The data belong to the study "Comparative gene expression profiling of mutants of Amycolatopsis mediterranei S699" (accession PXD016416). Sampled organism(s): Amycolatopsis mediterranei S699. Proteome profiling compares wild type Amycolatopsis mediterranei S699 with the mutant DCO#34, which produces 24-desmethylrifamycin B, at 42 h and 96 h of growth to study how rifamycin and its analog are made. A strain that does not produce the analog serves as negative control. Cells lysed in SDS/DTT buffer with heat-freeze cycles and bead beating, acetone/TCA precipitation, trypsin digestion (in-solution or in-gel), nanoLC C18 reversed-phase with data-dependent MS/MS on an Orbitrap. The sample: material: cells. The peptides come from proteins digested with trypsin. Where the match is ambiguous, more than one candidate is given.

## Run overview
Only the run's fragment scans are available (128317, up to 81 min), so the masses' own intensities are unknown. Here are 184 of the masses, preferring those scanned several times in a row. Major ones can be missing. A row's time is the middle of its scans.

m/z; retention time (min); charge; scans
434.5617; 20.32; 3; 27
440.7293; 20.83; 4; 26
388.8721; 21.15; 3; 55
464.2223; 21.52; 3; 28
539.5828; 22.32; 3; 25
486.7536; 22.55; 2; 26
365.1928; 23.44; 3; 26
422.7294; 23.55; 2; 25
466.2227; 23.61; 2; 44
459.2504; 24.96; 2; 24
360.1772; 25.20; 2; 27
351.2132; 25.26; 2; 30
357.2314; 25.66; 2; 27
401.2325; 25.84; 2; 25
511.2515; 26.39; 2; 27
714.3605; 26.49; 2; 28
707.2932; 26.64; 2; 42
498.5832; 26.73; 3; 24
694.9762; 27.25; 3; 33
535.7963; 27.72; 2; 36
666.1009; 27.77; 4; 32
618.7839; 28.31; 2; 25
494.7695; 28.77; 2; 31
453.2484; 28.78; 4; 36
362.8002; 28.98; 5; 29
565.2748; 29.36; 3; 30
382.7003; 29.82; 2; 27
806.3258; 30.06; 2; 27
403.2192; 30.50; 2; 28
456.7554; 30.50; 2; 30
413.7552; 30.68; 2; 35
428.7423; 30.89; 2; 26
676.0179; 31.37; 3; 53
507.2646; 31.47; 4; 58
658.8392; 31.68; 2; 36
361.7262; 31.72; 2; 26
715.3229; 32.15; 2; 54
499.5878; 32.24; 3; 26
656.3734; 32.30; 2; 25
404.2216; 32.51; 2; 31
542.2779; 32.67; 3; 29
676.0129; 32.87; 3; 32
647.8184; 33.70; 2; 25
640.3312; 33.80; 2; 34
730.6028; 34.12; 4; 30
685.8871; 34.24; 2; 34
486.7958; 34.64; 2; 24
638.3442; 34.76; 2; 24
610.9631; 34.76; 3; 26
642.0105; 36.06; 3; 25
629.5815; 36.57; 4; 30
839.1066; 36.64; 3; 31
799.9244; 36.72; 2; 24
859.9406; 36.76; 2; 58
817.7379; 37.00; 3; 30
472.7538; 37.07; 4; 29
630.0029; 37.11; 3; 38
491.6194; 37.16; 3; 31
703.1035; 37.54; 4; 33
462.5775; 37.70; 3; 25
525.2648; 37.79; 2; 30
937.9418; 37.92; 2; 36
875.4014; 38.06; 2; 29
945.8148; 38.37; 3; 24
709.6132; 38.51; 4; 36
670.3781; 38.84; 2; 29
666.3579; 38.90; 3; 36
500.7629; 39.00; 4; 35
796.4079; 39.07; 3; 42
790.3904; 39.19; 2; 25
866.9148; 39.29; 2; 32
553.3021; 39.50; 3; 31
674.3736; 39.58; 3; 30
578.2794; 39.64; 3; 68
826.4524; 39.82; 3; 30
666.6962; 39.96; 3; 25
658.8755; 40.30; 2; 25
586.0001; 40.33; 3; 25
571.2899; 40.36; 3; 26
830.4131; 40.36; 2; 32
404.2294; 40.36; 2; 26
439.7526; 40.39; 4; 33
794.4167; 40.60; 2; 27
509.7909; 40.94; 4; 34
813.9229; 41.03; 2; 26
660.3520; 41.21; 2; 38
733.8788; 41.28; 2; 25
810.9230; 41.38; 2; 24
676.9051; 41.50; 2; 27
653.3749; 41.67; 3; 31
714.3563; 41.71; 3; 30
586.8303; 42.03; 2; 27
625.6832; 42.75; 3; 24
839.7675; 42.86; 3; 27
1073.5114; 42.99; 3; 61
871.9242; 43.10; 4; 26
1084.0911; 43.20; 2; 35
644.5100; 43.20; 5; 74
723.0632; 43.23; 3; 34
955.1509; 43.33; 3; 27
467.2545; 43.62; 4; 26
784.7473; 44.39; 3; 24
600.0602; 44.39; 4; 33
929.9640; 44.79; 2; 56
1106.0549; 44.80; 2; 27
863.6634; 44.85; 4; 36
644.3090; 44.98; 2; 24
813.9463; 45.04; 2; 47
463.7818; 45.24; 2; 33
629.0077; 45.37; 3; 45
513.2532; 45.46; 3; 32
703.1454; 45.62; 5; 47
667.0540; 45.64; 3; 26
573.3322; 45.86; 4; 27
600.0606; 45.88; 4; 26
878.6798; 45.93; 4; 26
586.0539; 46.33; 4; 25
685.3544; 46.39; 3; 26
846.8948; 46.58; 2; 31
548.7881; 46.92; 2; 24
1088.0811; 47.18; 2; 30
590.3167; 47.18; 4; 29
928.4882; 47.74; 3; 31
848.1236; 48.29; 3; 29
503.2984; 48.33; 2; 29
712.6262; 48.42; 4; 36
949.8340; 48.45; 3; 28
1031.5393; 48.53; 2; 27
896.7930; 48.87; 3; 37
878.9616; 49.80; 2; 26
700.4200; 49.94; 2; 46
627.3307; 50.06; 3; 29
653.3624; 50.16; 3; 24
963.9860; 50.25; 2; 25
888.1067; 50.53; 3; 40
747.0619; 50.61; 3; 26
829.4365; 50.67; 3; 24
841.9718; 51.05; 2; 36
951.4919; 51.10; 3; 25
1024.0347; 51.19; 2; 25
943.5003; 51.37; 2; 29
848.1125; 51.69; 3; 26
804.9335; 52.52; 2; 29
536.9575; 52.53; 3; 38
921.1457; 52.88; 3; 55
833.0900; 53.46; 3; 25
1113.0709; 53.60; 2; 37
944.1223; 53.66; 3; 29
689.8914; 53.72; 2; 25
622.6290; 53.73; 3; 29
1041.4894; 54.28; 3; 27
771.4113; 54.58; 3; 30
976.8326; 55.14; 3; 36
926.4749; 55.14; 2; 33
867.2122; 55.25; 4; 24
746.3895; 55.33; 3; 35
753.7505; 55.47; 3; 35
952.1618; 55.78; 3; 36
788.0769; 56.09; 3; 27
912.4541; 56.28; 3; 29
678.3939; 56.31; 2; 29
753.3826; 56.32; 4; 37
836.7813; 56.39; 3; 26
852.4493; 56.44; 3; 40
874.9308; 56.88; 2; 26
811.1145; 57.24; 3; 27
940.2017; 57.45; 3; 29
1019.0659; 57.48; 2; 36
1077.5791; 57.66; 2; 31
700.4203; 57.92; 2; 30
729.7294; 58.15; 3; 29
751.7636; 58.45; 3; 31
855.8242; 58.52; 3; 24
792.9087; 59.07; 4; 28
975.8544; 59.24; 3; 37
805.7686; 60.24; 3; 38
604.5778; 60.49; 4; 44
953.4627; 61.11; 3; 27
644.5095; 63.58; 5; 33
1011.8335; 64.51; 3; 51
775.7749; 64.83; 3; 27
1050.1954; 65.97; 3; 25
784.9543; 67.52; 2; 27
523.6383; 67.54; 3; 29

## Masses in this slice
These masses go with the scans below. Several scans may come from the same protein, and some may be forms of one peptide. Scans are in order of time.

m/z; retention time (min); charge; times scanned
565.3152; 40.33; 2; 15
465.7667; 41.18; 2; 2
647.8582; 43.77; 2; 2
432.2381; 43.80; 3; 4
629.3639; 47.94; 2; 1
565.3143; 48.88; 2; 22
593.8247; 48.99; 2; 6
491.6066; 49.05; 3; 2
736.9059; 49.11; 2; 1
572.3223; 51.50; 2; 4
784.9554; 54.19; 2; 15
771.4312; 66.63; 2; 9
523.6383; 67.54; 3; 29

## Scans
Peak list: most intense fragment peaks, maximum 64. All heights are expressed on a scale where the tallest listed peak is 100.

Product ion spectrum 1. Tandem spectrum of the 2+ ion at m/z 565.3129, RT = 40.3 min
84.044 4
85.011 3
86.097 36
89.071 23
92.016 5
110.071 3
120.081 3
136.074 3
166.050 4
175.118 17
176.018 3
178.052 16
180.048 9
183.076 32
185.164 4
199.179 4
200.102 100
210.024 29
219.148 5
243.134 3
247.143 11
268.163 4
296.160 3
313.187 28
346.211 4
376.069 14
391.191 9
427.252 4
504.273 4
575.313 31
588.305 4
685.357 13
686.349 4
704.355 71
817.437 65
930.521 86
Suggested sequence: AQLIEALSER (firm, 99%)
Assignments:
mz,ion
175.118,y1
391.191,y3
504.273,y4
575.313,y5
704.355,y6
817.437,y7
930.521,y8
200.102,b2
313.187,b3
686.349,y6-H2O
183.076,b2-NH3
296.160,b3-NH3
243.134,int IE
427.252,int LIEA
84.044,Imm-E-H2O
86.097,Imm-L/I

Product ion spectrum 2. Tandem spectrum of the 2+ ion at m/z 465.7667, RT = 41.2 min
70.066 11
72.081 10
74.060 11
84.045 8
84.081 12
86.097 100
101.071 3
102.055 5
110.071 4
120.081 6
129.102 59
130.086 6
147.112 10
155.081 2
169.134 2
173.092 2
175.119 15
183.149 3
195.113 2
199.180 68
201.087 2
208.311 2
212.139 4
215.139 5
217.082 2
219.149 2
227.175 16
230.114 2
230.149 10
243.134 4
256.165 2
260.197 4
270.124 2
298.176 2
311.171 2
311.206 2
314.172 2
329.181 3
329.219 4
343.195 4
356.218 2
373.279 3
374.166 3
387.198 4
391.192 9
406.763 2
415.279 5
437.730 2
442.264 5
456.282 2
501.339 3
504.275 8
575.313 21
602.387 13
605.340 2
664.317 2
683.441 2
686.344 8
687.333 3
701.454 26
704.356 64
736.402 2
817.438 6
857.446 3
Against scan 1, this peptide measures about 199.09 Da lighter. Recurring here: that scan's y1, y3, y4, y5, y6 and y7.
Suggested sequence: LIEALSER (firm, 99%)
Assignments:
mz,ion
175.119,y1
391.192,y3
504.275,y4
575.313,y5
704.356,y6
817.438,y7
227.175,b2
356.218,b3
374.166,y3-NH3
686.344,y6-H2O
687.333,y6-NH3
199.180,a2
173.092,int EA-CO
201.087,int EA
215.139,int IE-CO
217.082,int SE
243.134,int IE
314.172,int IEA
84.045,Imm-E-H2O
86.097,Imm-L/I
102.055,Imm-E

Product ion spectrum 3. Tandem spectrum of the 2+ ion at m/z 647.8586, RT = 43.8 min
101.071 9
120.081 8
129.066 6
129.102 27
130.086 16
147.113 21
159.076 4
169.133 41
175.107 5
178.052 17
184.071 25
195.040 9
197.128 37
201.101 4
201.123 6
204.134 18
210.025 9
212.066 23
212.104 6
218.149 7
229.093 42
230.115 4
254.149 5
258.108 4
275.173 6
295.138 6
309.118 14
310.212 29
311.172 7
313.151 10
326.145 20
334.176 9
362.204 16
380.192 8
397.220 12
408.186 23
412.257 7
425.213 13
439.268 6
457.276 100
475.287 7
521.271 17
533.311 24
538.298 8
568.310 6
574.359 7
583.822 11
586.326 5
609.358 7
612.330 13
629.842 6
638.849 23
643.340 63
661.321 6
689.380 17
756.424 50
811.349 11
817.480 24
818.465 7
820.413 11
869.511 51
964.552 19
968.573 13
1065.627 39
Suggested sequence: AGTTFKDVISGAK (good, 90%)
Assignments:
mz,ion
147.113,y1
218.149,y2
275.173,y3
362.204,y4
475.287,y5
574.359,y6
689.380,y7
817.480,y8
964.552,y9
583.822,y11(2+)
612.330,y12(2+)
129.066,b2
230.115,b3
820.413,b8
129.102,y1-H2O
130.086,y1-NH3
201.123,y2-NH3
457.276,y5-H2O
212.104,b3-H2O
313.151,b4-H2O
101.071,a2
638.849,parent-H2O(2+)
120.081,Imm-F
Looks chimeric with: NNPVLIGEPGVGK/2 at m/z 647.36, with y2 204.134, b2 229.093, b3 326.145, b4 425.213, b5 538.298, y7 643.340, y8 756.424, y9 869.511, y10 968.573, y11 1065.627

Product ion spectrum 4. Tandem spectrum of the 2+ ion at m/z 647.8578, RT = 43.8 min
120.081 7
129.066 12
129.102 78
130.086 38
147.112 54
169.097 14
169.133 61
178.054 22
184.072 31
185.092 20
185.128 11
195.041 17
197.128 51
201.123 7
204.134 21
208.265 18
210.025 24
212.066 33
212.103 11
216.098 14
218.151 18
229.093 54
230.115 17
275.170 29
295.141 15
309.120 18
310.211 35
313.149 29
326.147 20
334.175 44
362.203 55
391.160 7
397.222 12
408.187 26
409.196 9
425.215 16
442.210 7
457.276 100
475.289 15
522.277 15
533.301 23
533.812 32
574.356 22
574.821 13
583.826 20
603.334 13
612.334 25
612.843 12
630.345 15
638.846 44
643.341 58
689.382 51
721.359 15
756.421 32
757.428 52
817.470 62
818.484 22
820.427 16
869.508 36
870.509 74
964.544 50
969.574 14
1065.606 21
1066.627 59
The same precursor as scan 3 and at about the same time. Recurring here: that scan's y4, y5, y6, y7, y8, y9, y11(2+) and y12(2+).
Suggested sequence: AGTTFKDVISGAK (good, 90%)
Assignments:
mz,ion
147.112,y1
218.151,y2
275.170,y3
362.203,y4
475.289,y5
574.356,y6
689.382,y7
817.470,y8
964.544,y9
1065.606,y10
533.301,y10(2+)
583.826,y11(2+)
612.334,y12(2+)
129.066,b2
230.115,b3
721.359,b7
820.427,b8
129.102,y1-H2O
130.086,y1-NH3
201.123,y2-NH3
457.276,y5-H2O
574.821,y11-H2O(2+)
603.334,y12-H2O(2+)
212.103,b3-H2O
313.149,b4-H2O
638.846,parent-H2O(2+)
216.098,int SGA
120.081,Imm-F
Looks chimeric with: NNPVLIGEPGVGK/2 at m/z 647.36, with y2 204.134, b2 229.093, b3 326.147, b4 425.215, y7 643.341, y8 756.421, y9 869.508

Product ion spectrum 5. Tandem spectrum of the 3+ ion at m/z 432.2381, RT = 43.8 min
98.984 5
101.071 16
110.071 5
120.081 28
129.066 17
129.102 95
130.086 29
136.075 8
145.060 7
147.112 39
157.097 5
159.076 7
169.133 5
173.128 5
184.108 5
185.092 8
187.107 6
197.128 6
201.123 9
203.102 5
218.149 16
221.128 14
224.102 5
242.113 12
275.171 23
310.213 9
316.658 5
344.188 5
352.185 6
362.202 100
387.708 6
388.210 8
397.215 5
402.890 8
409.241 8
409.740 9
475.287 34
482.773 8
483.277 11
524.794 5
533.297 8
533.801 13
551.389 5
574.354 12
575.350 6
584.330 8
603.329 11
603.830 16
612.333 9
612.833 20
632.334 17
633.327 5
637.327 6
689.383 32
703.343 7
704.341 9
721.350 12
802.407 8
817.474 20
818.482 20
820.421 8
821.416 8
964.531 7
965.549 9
Same neutral mass as scan 4, at another charge and at about the same time. The peaks in common include that scan's y3, y4, y5, y6, y7, y8, y10(2+) and y12(2+).
Suggested sequence: AGTTFKDVISGAK (firm, 99%)
Assignments:
mz,ion
147.112,y1
218.149,y2
275.171,y3
362.202,y4
475.287,y5
574.354,y6
689.383,y7
817.474,y8
409.241,y8(2+)
482.773,y9(2+)
533.297,y10(2+)
612.333,y12(2+)
129.066,b2
721.350,b7
820.421,b8
129.102,y1-H2O
130.086,y1-NH3
201.123,y2-NH3
344.188,y4-H2O
603.329,y12-H2O(2+)
703.343,b7-H2O
802.407,b8-H2O
101.071,a2
145.060,int SG
159.076,int GT
185.092,int TT-H2O
203.102,int TT
120.081,Imm-F
603.830,y12-H2O(2+) isotope
818.482,y8 isotope

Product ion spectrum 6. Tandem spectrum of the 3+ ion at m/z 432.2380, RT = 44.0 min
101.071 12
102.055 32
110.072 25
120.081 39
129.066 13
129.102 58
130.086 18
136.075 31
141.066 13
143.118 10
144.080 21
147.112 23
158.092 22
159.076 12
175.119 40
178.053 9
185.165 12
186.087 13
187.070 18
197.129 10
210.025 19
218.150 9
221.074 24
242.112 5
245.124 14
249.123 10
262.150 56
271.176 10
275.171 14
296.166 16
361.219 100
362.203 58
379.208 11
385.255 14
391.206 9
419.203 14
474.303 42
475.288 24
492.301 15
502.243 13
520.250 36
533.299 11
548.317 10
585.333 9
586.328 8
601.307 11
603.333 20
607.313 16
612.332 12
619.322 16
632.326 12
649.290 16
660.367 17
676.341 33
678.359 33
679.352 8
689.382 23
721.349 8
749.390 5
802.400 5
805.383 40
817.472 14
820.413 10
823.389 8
Same precursor as scan 5 and at about the same time. The peaks in common include scan 5's y2, y3, y4, y5, y7, y8, y10(2+) and y12(2+).
Suggested sequence: AGTTFKDVISGAK (firm, 99%)
Assignments:
mz,ion
147.112,y1
218.150,y2
275.171,y3
362.203,y4
475.288,y5
689.382,y7
817.472,y8
533.299,y10(2+)
612.332,y12(2+)
129.066,b2
721.349,b7
820.413,b8
129.102,y1-H2O
130.086,y1-NH3
603.333,y12-H2O(2+)
802.400,b8-H2O
101.071,a2
120.081,Imm-F
Looks chimeric with: EGIHTVGELVSR/3 at m/z 432.90, with y1 175.119, b2 187.070, y2 262.150, y3 361.219, y4 474.303, y6 660.367, b8 823.389

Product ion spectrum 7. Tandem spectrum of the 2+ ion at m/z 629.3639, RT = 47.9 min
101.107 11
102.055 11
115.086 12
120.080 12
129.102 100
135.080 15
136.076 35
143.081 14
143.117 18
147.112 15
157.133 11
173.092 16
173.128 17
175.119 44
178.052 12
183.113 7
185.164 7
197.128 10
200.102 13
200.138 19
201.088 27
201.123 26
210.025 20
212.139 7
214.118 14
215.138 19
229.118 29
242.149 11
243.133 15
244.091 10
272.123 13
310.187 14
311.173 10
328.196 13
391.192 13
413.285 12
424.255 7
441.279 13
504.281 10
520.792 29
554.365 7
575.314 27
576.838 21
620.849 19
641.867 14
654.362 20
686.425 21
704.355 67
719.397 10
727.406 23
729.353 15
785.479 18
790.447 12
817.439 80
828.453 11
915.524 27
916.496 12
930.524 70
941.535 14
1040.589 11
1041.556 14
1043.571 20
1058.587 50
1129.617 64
Compared with scan 1, the neutral mass is about 128.10 Da heavier. The peaks in common include that scan's y1, y3, y4, y5, y6, y7 and y8. Moved by the same mass: scan 1's b2 to 328.196 (b3 here), b3 to 441.279 (b4 here).
Suggested sequence: KAQLIEALSER (firm, 99%)
Assignments:
mz,ion
175.119,y1
391.192,y3
504.281,y4
575.314,y5
704.355,y6
817.439,y7
930.524,y8
1058.587,y9
1129.617,y10
200.138,b2
328.196,b3
441.279,b4
554.365,b5
1041.556,y9-NH3
520.792,y9-H2O(2+)
183.113,b2-NH3
310.187,b3-H2O
311.173,b3-NH3
424.255,b4-NH3
101.107,a1
413.285,a4
620.849,parent-NH3(2+)
173.092,int EA-CO
173.128,int LS-CO
200.102,int AQ
201.088,int EA
201.123,int LS
215.138,int IE-CO
242.149,int QL
243.133,int IE
102.055,Imm-E

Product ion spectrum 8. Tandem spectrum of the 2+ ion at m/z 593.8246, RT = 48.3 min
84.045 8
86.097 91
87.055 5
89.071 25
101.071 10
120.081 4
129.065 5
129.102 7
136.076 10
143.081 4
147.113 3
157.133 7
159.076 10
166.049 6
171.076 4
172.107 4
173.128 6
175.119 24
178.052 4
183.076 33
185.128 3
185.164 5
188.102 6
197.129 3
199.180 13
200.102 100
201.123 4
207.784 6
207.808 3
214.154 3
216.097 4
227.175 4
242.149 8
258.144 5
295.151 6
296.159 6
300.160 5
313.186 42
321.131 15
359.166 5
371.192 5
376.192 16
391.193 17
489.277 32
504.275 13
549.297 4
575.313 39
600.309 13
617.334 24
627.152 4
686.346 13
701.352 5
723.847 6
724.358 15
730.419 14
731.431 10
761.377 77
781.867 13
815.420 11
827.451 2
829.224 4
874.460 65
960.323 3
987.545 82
Relative to scan 1, the neutral mass is about 57.02 Da heavier. The peaks in common include that scan's b2, b3, y1, y3, y4 and y5. Moved by the same mass: that scan's y6 to 761.377, y7 to 874.460, y8 to 987.545.
Suggested sequence: AQLIE[+57.0215]ALSER (good, 90%)
Assignments:
mz,ion
175.119,y1
391.193,y3
504.275,y4
575.313,y5
761.377,y6
874.460,y7
987.545,y8
200.102,b2
313.186,b3
549.297,y9-H2O(2+)
183.076,b2-NH3
296.159,b3-NH3
172.107,a2
157.133,int AL-CO
173.128,int LS-CO
185.128,int AL
199.180,int LI-CO
201.123,int LS
214.154,int QL-CO
227.175,int LI
242.149,int QL
371.192,int IE[+57.0215]A
84.045,Imm-E-H2O
86.097,Imm-L/I
101.071,Imm-Q

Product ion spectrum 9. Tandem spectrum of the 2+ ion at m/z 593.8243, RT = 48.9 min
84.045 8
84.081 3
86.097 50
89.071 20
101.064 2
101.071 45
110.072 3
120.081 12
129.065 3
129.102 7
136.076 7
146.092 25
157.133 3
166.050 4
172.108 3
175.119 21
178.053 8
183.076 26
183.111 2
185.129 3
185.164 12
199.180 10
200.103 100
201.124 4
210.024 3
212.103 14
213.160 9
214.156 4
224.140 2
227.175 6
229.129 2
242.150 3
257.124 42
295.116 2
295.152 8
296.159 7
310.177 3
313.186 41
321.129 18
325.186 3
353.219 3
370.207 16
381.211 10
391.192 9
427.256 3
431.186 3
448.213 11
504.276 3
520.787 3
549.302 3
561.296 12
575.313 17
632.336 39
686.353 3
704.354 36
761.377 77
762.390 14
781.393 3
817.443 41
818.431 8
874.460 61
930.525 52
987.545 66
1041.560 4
Same precursor as scan 8. A modification may sit on another residue here, which would move the fragments between the two sites. Shared peaks include that scan's b2, b3, y1, y6, y7 and y8.
Suggested sequence: AQLIEALSE[+57.0215]R (fair, 80%)
Assignments:
mz,ion
175.119,y1
448.213,y3
561.296,y4
632.336,y5
761.377,y6
874.460,y7
987.545,y8
200.103,b2
313.186,b3
431.186,y3-NH3
549.302,y9-H2O(2+)
183.076,b2-NH3
296.159,b3-NH3
172.108,a2
157.133,int AL-CO
183.111,int LS-H2O
185.129,int AL
199.180,int LI-CO
201.124,int LS
214.156,int QL-CO
227.175,int LI
242.150,int QL
427.256,int LIEA
84.045,Imm-E-H2O
86.097,Imm-L/I
101.071,Imm-Q

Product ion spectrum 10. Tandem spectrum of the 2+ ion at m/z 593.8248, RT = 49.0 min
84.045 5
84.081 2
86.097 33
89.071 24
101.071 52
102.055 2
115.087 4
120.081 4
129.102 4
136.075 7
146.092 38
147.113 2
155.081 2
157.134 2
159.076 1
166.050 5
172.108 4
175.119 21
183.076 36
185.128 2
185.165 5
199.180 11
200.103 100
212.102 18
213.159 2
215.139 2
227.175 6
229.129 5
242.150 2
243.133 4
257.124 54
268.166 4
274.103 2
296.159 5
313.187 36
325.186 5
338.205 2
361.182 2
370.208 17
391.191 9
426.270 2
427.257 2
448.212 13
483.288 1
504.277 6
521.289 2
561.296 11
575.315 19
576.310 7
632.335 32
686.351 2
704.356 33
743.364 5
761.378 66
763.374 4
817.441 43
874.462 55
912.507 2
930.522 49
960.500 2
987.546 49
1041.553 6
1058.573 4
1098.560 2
The same precursor as scan 8. A modification may sit on another residue here, which would move the fragments between the two sites. The peaks in common include that scan's b2, b3, y1, y6, y7 and y8.
Suggested sequence: AQLIEALSE[+57.0215]R (fair, 70%)
Assignments:
mz,ion
175.119,y1
361.182,y2
448.212,y3
561.296,y4
632.335,y5
761.378,y6
874.462,y7
987.546,y8
200.103,b2
313.187,b3
426.270,b4
743.364,y6-H2O
183.076,b2-NH3
296.159,b3-NH3
172.108,a2
157.134,int AL-CO
185.128,int AL
199.180,int LI-CO
215.139,int IE-CO
227.175,int LI
242.150,int QL
243.133,int IE
274.103,int SE[+57.0215]
427.257,int LIEA
84.045,Imm-E-H2O
86.097,Imm-L/I
101.071,Imm-Q
102.055,Imm-E

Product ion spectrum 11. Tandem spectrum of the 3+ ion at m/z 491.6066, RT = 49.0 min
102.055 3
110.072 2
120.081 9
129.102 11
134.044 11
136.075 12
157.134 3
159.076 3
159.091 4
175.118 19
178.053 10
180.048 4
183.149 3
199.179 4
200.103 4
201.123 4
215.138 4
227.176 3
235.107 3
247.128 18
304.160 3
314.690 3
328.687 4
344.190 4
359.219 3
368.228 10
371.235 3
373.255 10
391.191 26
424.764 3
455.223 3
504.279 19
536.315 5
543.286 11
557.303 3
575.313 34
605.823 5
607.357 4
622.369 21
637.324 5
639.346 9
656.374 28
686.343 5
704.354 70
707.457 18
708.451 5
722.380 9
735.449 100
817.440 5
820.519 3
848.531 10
Against scan 7, the neutral mass is about 215.08 Da heavier. The peaks in common include that scan's y1, y3, y4, y5, y6 and y7. Moved by the same mass: that scan's b3 to 543.286 (b5 here), b4 to 656.374 (b6 here).
Suggested sequence: TNKAQLIEALSER (firm, 99%)
Assignments:
mz,ion
175.118,y1
304.160,y2
391.191,y3
504.279,y4
575.313,y5
704.354,y6
817.440,y7
344.190,b3
543.286,b5
656.374,b6
328.687,b6(2+)
557.303,y5-H2O
686.343,y6-H2O
639.346,b6-NH3
199.179,int LI-CO
200.103,int AQ
201.123,int LS
227.176,int LI
102.055,Imm-E

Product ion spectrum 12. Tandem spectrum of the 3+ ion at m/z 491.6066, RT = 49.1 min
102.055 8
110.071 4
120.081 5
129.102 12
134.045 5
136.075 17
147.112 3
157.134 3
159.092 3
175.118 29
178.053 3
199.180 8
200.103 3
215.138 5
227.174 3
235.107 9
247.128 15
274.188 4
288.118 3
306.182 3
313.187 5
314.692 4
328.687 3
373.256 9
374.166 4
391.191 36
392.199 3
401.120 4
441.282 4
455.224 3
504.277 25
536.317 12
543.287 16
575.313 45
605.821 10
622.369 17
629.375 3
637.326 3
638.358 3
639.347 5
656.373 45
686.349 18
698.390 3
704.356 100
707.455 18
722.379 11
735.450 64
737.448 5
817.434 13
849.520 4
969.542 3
Same precursor as scan 11 and at about the same time. Recurring here: that scan's b6, b6(2+), y1, y3, y4, y5, y6 and y7.
Suggested sequence: TNKAQLIEALSER (firm, 99%)
Assignments:
mz,ion
175.118,y1
391.191,y3
504.277,y4
575.313,y5
704.356,y6
817.434,y7
543.287,b5
656.373,b6
328.687,b6(2+)
969.542,b9
374.166,y3-NH3
686.349,y6-H2O
638.358,b6-H2O
639.347,b6-NH3
199.180,int LI-CO
200.103,int AQ
227.174,int LI
313.187,int AQL
441.282,int KAQL
102.055,Imm-E

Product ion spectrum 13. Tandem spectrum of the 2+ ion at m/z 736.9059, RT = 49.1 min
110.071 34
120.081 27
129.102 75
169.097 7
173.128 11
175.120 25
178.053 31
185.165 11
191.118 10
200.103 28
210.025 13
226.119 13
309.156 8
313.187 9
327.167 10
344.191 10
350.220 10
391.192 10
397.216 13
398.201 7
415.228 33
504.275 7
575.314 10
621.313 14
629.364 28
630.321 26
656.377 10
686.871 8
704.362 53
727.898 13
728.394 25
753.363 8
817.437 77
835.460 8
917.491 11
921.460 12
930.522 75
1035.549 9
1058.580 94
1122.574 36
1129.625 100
The same neutral mass as scan 11, in a different charge state and at about the same time. The peaks in common include that scan's b3, b6, y1, y3, y4, y5, y6 and y7.
Suggested sequence: TNKAQLIEALSER (firm, 99%)
Assignments:
mz,ion
175.120,y1
391.192,y3
504.275,y4
575.314,y5
704.362,y6
817.437,y7
930.522,y8
1058.580,y9
1129.625,y10
629.364,y11(2+)
344.191,b3
415.228,b4
656.377,b6
327.167,b3-NH3
397.216,b4-H2O
398.201,b4-NH3
727.898,parent-H2O(2+)
728.394,parent-NH3(2+)
200.103,int AQ
313.187,int AQL

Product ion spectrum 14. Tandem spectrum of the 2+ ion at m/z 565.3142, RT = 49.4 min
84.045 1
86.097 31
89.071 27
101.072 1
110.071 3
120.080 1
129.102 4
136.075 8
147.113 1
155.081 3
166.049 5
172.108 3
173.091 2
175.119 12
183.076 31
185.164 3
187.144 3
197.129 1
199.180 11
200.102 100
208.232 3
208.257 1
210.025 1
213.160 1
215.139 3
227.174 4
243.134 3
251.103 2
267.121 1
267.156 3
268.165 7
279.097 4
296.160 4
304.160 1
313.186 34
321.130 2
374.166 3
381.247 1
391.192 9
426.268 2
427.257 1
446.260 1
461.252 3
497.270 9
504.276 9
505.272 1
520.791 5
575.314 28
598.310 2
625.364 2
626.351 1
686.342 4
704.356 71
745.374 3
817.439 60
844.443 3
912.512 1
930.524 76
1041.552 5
Same precursor as scan 1, but 9 min later. Shared peaks include that scan's b3, y1, y3, y4, y5, y6, y7 and y8.
Suggested sequence: AQLIEALSER (firm, 99%)
Assignments:
mz,ion
175.119,y1
304.160,y2
391.192,y3
504.276,y4
575.314,y5
704.356,y6
817.439,y7
930.524,y8
200.102,b2
313.186,b3
426.268,b4
626.351,b6
374.166,y3-NH3
686.342,y6-H2O
912.512,y8-H2O
1041.552,y9-NH3
520.791,y9-H2O(2+)
183.076,b2-NH3
296.160,b3-NH3
172.108,a2
199.180,int LI-CO
215.139,int IE-CO
227.174,int LI
243.134,int IE
427.257,int LIEA
84.045,Imm-E-H2O
86.097,Imm-L/I
101.072,Imm-Q

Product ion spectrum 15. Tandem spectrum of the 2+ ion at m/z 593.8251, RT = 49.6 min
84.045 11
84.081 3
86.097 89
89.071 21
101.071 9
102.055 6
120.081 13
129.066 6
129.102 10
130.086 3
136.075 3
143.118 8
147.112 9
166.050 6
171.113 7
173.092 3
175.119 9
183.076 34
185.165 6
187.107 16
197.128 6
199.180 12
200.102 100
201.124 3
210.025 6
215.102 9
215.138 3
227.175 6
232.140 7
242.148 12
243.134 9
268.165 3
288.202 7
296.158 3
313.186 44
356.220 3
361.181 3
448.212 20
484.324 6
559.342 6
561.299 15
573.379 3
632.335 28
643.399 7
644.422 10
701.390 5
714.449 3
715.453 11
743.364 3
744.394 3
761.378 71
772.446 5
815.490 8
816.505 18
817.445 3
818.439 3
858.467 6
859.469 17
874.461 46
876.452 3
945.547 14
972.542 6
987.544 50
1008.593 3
Same precursor as scan 8. A modification may sit on another residue here, which would move the fragments between the two sites. Shared peaks include that scan's b2, b3, y1, y6, y7 and y8.
Suggested sequence: AQLIEALSE[+57.0215]R (fair, 70%)
Assignments:
mz,ion
175.119,y1
361.181,y2
448.212,y3
561.299,y4
632.335,y5
761.378,y6
874.461,y7
987.544,y8
200.102,b2
313.186,b3
743.364,y6-H2O
183.076,b2-NH3
296.158,b3-NH3
199.180,int LI-CO
201.124,int LS
215.138,int IE-CO
227.175,int LI
242.148,int QL
243.134,int IE
84.045,Imm-E-H2O
86.097,Imm-L/I
101.071,Imm-Q
102.055,Imm-E

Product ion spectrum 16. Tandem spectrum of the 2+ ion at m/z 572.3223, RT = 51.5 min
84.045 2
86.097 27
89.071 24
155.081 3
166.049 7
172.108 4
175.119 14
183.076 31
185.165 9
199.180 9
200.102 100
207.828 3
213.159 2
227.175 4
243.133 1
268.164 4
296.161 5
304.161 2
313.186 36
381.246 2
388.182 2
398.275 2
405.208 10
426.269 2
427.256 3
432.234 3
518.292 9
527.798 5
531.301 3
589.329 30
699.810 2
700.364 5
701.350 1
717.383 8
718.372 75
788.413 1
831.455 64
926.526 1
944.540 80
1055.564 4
Suggested sequence: AQLIEALTER (firm, 99%)
Assignments:
mz,ion
175.119,y1
304.161,y2
405.208,y3
518.292,y4
589.329,y5
718.372,y6
831.455,y7
944.540,y8
200.102,b2
313.186,b3
426.269,b4
388.182,y3-NH3
700.364,y6-H2O
701.350,y6-NH3
926.526,y8-H2O
1055.564,y9-NH3
527.798,y9-H2O(2+)
183.076,b2-NH3
296.161,b3-NH3
172.108,a2
398.275,a4
199.180,int LI-CO
227.175,int LI
243.133,int IE
427.256,int LIEA
84.045,Imm-E-H2O
86.097,Imm-L/I

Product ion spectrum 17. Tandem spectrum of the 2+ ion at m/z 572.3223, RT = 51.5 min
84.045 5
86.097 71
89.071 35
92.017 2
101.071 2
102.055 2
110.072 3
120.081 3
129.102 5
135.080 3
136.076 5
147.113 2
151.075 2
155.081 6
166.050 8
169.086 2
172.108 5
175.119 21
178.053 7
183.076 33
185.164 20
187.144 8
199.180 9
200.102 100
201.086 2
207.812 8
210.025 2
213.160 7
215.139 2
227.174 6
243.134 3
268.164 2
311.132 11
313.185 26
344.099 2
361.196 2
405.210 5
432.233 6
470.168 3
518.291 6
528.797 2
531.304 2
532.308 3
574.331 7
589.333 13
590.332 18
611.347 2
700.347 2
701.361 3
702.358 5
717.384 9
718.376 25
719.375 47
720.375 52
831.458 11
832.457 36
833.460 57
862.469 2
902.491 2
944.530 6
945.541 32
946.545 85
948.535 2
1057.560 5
The same precursor as scan 16 and at about the same time. Shared peaks include scan 16's b3, y1, y3, y4, y5, y6, y7 and y8.
Suggested sequence: AQLIEALTER (firm, 99%)
Assignments:
mz,ion
175.119,y1
405.210,y3
518.291,y4
589.333,y5
718.376,y6
831.458,y7
944.530,y8
200.102,b2
313.185,b3
183.076,b2-NH3
172.108,a2
84.045,Imm-E-H2O
86.097,Imm-L/I
101.071,Imm-Q
102.055,Imm-E

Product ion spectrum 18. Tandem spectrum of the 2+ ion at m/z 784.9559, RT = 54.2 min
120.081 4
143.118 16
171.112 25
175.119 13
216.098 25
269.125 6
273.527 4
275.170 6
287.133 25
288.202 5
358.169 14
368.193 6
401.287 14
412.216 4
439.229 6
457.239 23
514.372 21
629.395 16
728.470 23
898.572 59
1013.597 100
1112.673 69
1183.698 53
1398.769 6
Suggested sequence: VASQAVDGLVDIIIR (firm, 99%)
Assignments:
mz,ion
175.119,y1
288.202,y2
401.287,y3
514.372,y4
629.395,y5
728.470,y6
898.572,y8
1013.597,y9
1112.673,y10
1183.698,y11
1398.769,y13
171.112,b2
457.239,b5
368.193,b4-H2O
439.229,b5-H2O
143.118,a2
216.098,int SQ
269.125,int ASQ-H2O
287.133,int ASQ
358.169,int ASQA

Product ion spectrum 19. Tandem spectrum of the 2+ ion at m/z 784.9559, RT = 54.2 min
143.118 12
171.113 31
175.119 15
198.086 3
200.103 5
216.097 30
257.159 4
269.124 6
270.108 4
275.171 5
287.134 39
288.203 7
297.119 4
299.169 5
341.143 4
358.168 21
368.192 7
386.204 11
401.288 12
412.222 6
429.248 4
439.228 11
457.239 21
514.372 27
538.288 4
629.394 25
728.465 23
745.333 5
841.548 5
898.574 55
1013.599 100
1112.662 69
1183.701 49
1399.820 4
The same precursor as scan 18 and at about the same time. Shared peaks include that scan's y3, y4, y5, y6, y8, y9, y10 and y11.
Suggested sequence: VASQAVDGLVDIIIR (firm, 99%)
Assignments:
mz,ion
175.119,y1
288.203,y2
401.288,y3
514.372,y4
629.394,y5
728.465,y6
841.548,y7
898.574,y8
1013.599,y9
1112.662,y10
1183.701,y11
171.113,b2
386.204,b4
457.239,b5
368.192,b4-H2O
439.228,b5-H2O
143.118,a2
429.248,a5
198.086,int SQ-H2O
200.103,int QA
216.097,int SQ
269.124,int ASQ-H2O
287.134,int ASQ
299.169,int QAV

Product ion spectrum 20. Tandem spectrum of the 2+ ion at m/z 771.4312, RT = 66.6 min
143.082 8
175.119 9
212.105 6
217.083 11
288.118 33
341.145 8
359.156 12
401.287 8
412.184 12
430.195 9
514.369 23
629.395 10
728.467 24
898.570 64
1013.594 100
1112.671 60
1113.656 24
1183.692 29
Suggested sequence: AASEAVDGLVDIIIR (firm, 99%)
Assignments:
mz,ion
175.119,y1
401.287,y3
514.369,y4
629.395,y5
728.467,y6
898.570,y8
1013.594,y9
1112.671,y10
1183.692,y11
143.082,b2
359.156,b4
430.195,b5
212.105,b3-H2O
341.145,b4-H2O
412.184,b5-H2O
217.083,int SE
288.118,int ASE

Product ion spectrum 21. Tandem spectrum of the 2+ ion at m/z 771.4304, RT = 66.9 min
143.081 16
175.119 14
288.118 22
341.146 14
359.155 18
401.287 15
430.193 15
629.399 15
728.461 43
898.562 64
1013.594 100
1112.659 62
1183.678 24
Same precursor as scan 20 and at about the same time. The peaks in common include that scan's b5, y1, y3, y5, y6, y8, y9 and y10.
Suggested sequence: AASEAVDGLVDIIIR (firm, 99%)
Assignments:
mz,ion
175.119,y1
401.287,y3
629.399,y5
728.461,y6
898.562,y8
1013.594,y9
1112.659,y10
143.081,b2
359.155,b4
430.193,b5
341.146,b4-H2O
288.118,int ASE

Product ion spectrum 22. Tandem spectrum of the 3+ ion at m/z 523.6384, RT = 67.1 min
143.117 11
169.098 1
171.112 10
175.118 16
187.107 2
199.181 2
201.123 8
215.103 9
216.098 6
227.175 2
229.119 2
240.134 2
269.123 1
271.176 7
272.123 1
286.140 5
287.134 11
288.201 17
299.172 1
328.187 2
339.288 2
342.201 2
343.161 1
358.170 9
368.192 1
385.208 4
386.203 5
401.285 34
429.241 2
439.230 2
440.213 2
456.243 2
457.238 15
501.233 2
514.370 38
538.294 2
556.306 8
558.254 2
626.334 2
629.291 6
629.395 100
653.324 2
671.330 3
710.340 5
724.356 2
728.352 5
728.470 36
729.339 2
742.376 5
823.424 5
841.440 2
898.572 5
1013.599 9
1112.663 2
The same neutral mass as scan 18, at another charge, but 13 min later. The peaks in common include that scan's y2, y3, y4, y5, y6, y8, y9 and y10.
Suggested sequence: VASQAVDGLVDIIIR (firm, 99%)
Assignments:
mz,ion
175.118,y1
288.201,y2
401.285,y3
514.370,y4
629.395,y5
728.470,y6
898.572,y8
1013.599,y9
1112.663,y10
171.112,b2
386.203,b4
457.238,b5
556.306,b6
671.330,b7
728.352,b8
841.440,b9
271.176,y2-NH3
240.134,b3-H2O
368.192,b4-H2O
439.230,b5-H2O
440.213,b5-NH3
538.294,b6-H2O
653.324,b7-H2O
710.340,b8-H2O
823.424,b9-H2O
143.117,a2
429.241,a5
187.107,int VD-CO
199.181,int II-CO
201.123,int DI-CO
215.103,int VD
216.098,int SQ
227.175,int II
229.119,int DI
269.123,int ASQ-H2O
272.123,int VDG
286.140,int AVD
287.134,int ASQ
299.172,int QAV
328.187,int LVD
342.201,int DII
343.161,int AVDG
358.170,int ASQA
385.208,int VDGL

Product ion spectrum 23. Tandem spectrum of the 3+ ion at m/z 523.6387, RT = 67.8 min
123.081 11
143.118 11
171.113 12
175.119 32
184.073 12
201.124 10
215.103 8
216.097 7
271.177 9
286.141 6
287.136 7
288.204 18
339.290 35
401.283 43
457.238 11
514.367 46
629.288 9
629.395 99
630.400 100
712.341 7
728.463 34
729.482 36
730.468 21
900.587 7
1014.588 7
Same precursor as scan 22. The peaks in common include that scan's b2, b5, y1, y2, y3, y4, y5 and y6.
Suggested sequence: VASQAVDGLVDIIIR (firm, 99%)
Assignments:
mz,ion
175.119,y1
288.204,y2
401.283,y3
514.367,y4
629.395,y5
728.463,y6
171.113,b2
457.238,b5
271.177,y2-NH3
143.118,a2
215.103,int VD
216.097,int SQ
286.141,int AVD

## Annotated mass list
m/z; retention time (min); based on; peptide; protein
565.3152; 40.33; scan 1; AQLIEALSER; DNA-binding protein HU-beta (A0A9R0NT60)
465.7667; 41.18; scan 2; LIEALSER; DNA-binding protein HU-beta (A0A9R0NT60)
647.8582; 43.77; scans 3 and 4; AGTTFKDVISGAK; a variant or close relative of DNA-binding protein HU-beta (A0A9R0NT60)
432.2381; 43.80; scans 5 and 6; AGTTFKDVISGAK; a variant or close relative of DNA-binding protein HU-beta (A0A9R0NT60)
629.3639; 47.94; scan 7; KAQLIEALSER; DNA-binding protein HU-beta (A0A9R0NT60)
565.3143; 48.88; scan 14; AQLIEALSER; DNA-binding protein HU-beta (A0A9R0NT60)
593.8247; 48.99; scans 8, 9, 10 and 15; AQLIE[+57.0215]ALSER; DNA-binding protein HU-beta (A0A9R0NT60)
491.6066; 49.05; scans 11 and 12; TNKAQLIEALSER; DNA-binding protein HU-beta (A0A9R0NT60)
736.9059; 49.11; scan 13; TNKAQLIEALSER; DNA-binding protein HU-beta (A0A9R0NT60)
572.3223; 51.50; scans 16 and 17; AQLIEALTER; a variant or close relative of DNA-binding protein HU-beta (A0A9R0NT60)
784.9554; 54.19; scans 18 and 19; VASQAVDGLVDIIIR; a variant or close relative of DNA-binding protein HU-beta (A0A9R0NT60)
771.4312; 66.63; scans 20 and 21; AASEAVDGLVDIIIR; a variant or close relative of DNA-binding protein HU-beta (A0A9R0NT60)
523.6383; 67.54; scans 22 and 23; VASQAVDGLVDIIIR; a variant or close relative of DNA-binding protein HU-beta (A0A9R0NT60)

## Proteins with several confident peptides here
- Scans 1, 2, 3, 4, 5, 6, 7, 8, 11, 12, 13, 14, 16, 17, 18, 19, 20, 21, 22 and 23: 8 peptides of DNA-binding protein HU-beta (RAM_08640, A0A9R0NT60) or of its close relatives. Scans 9, 10 and 15 may belong here too.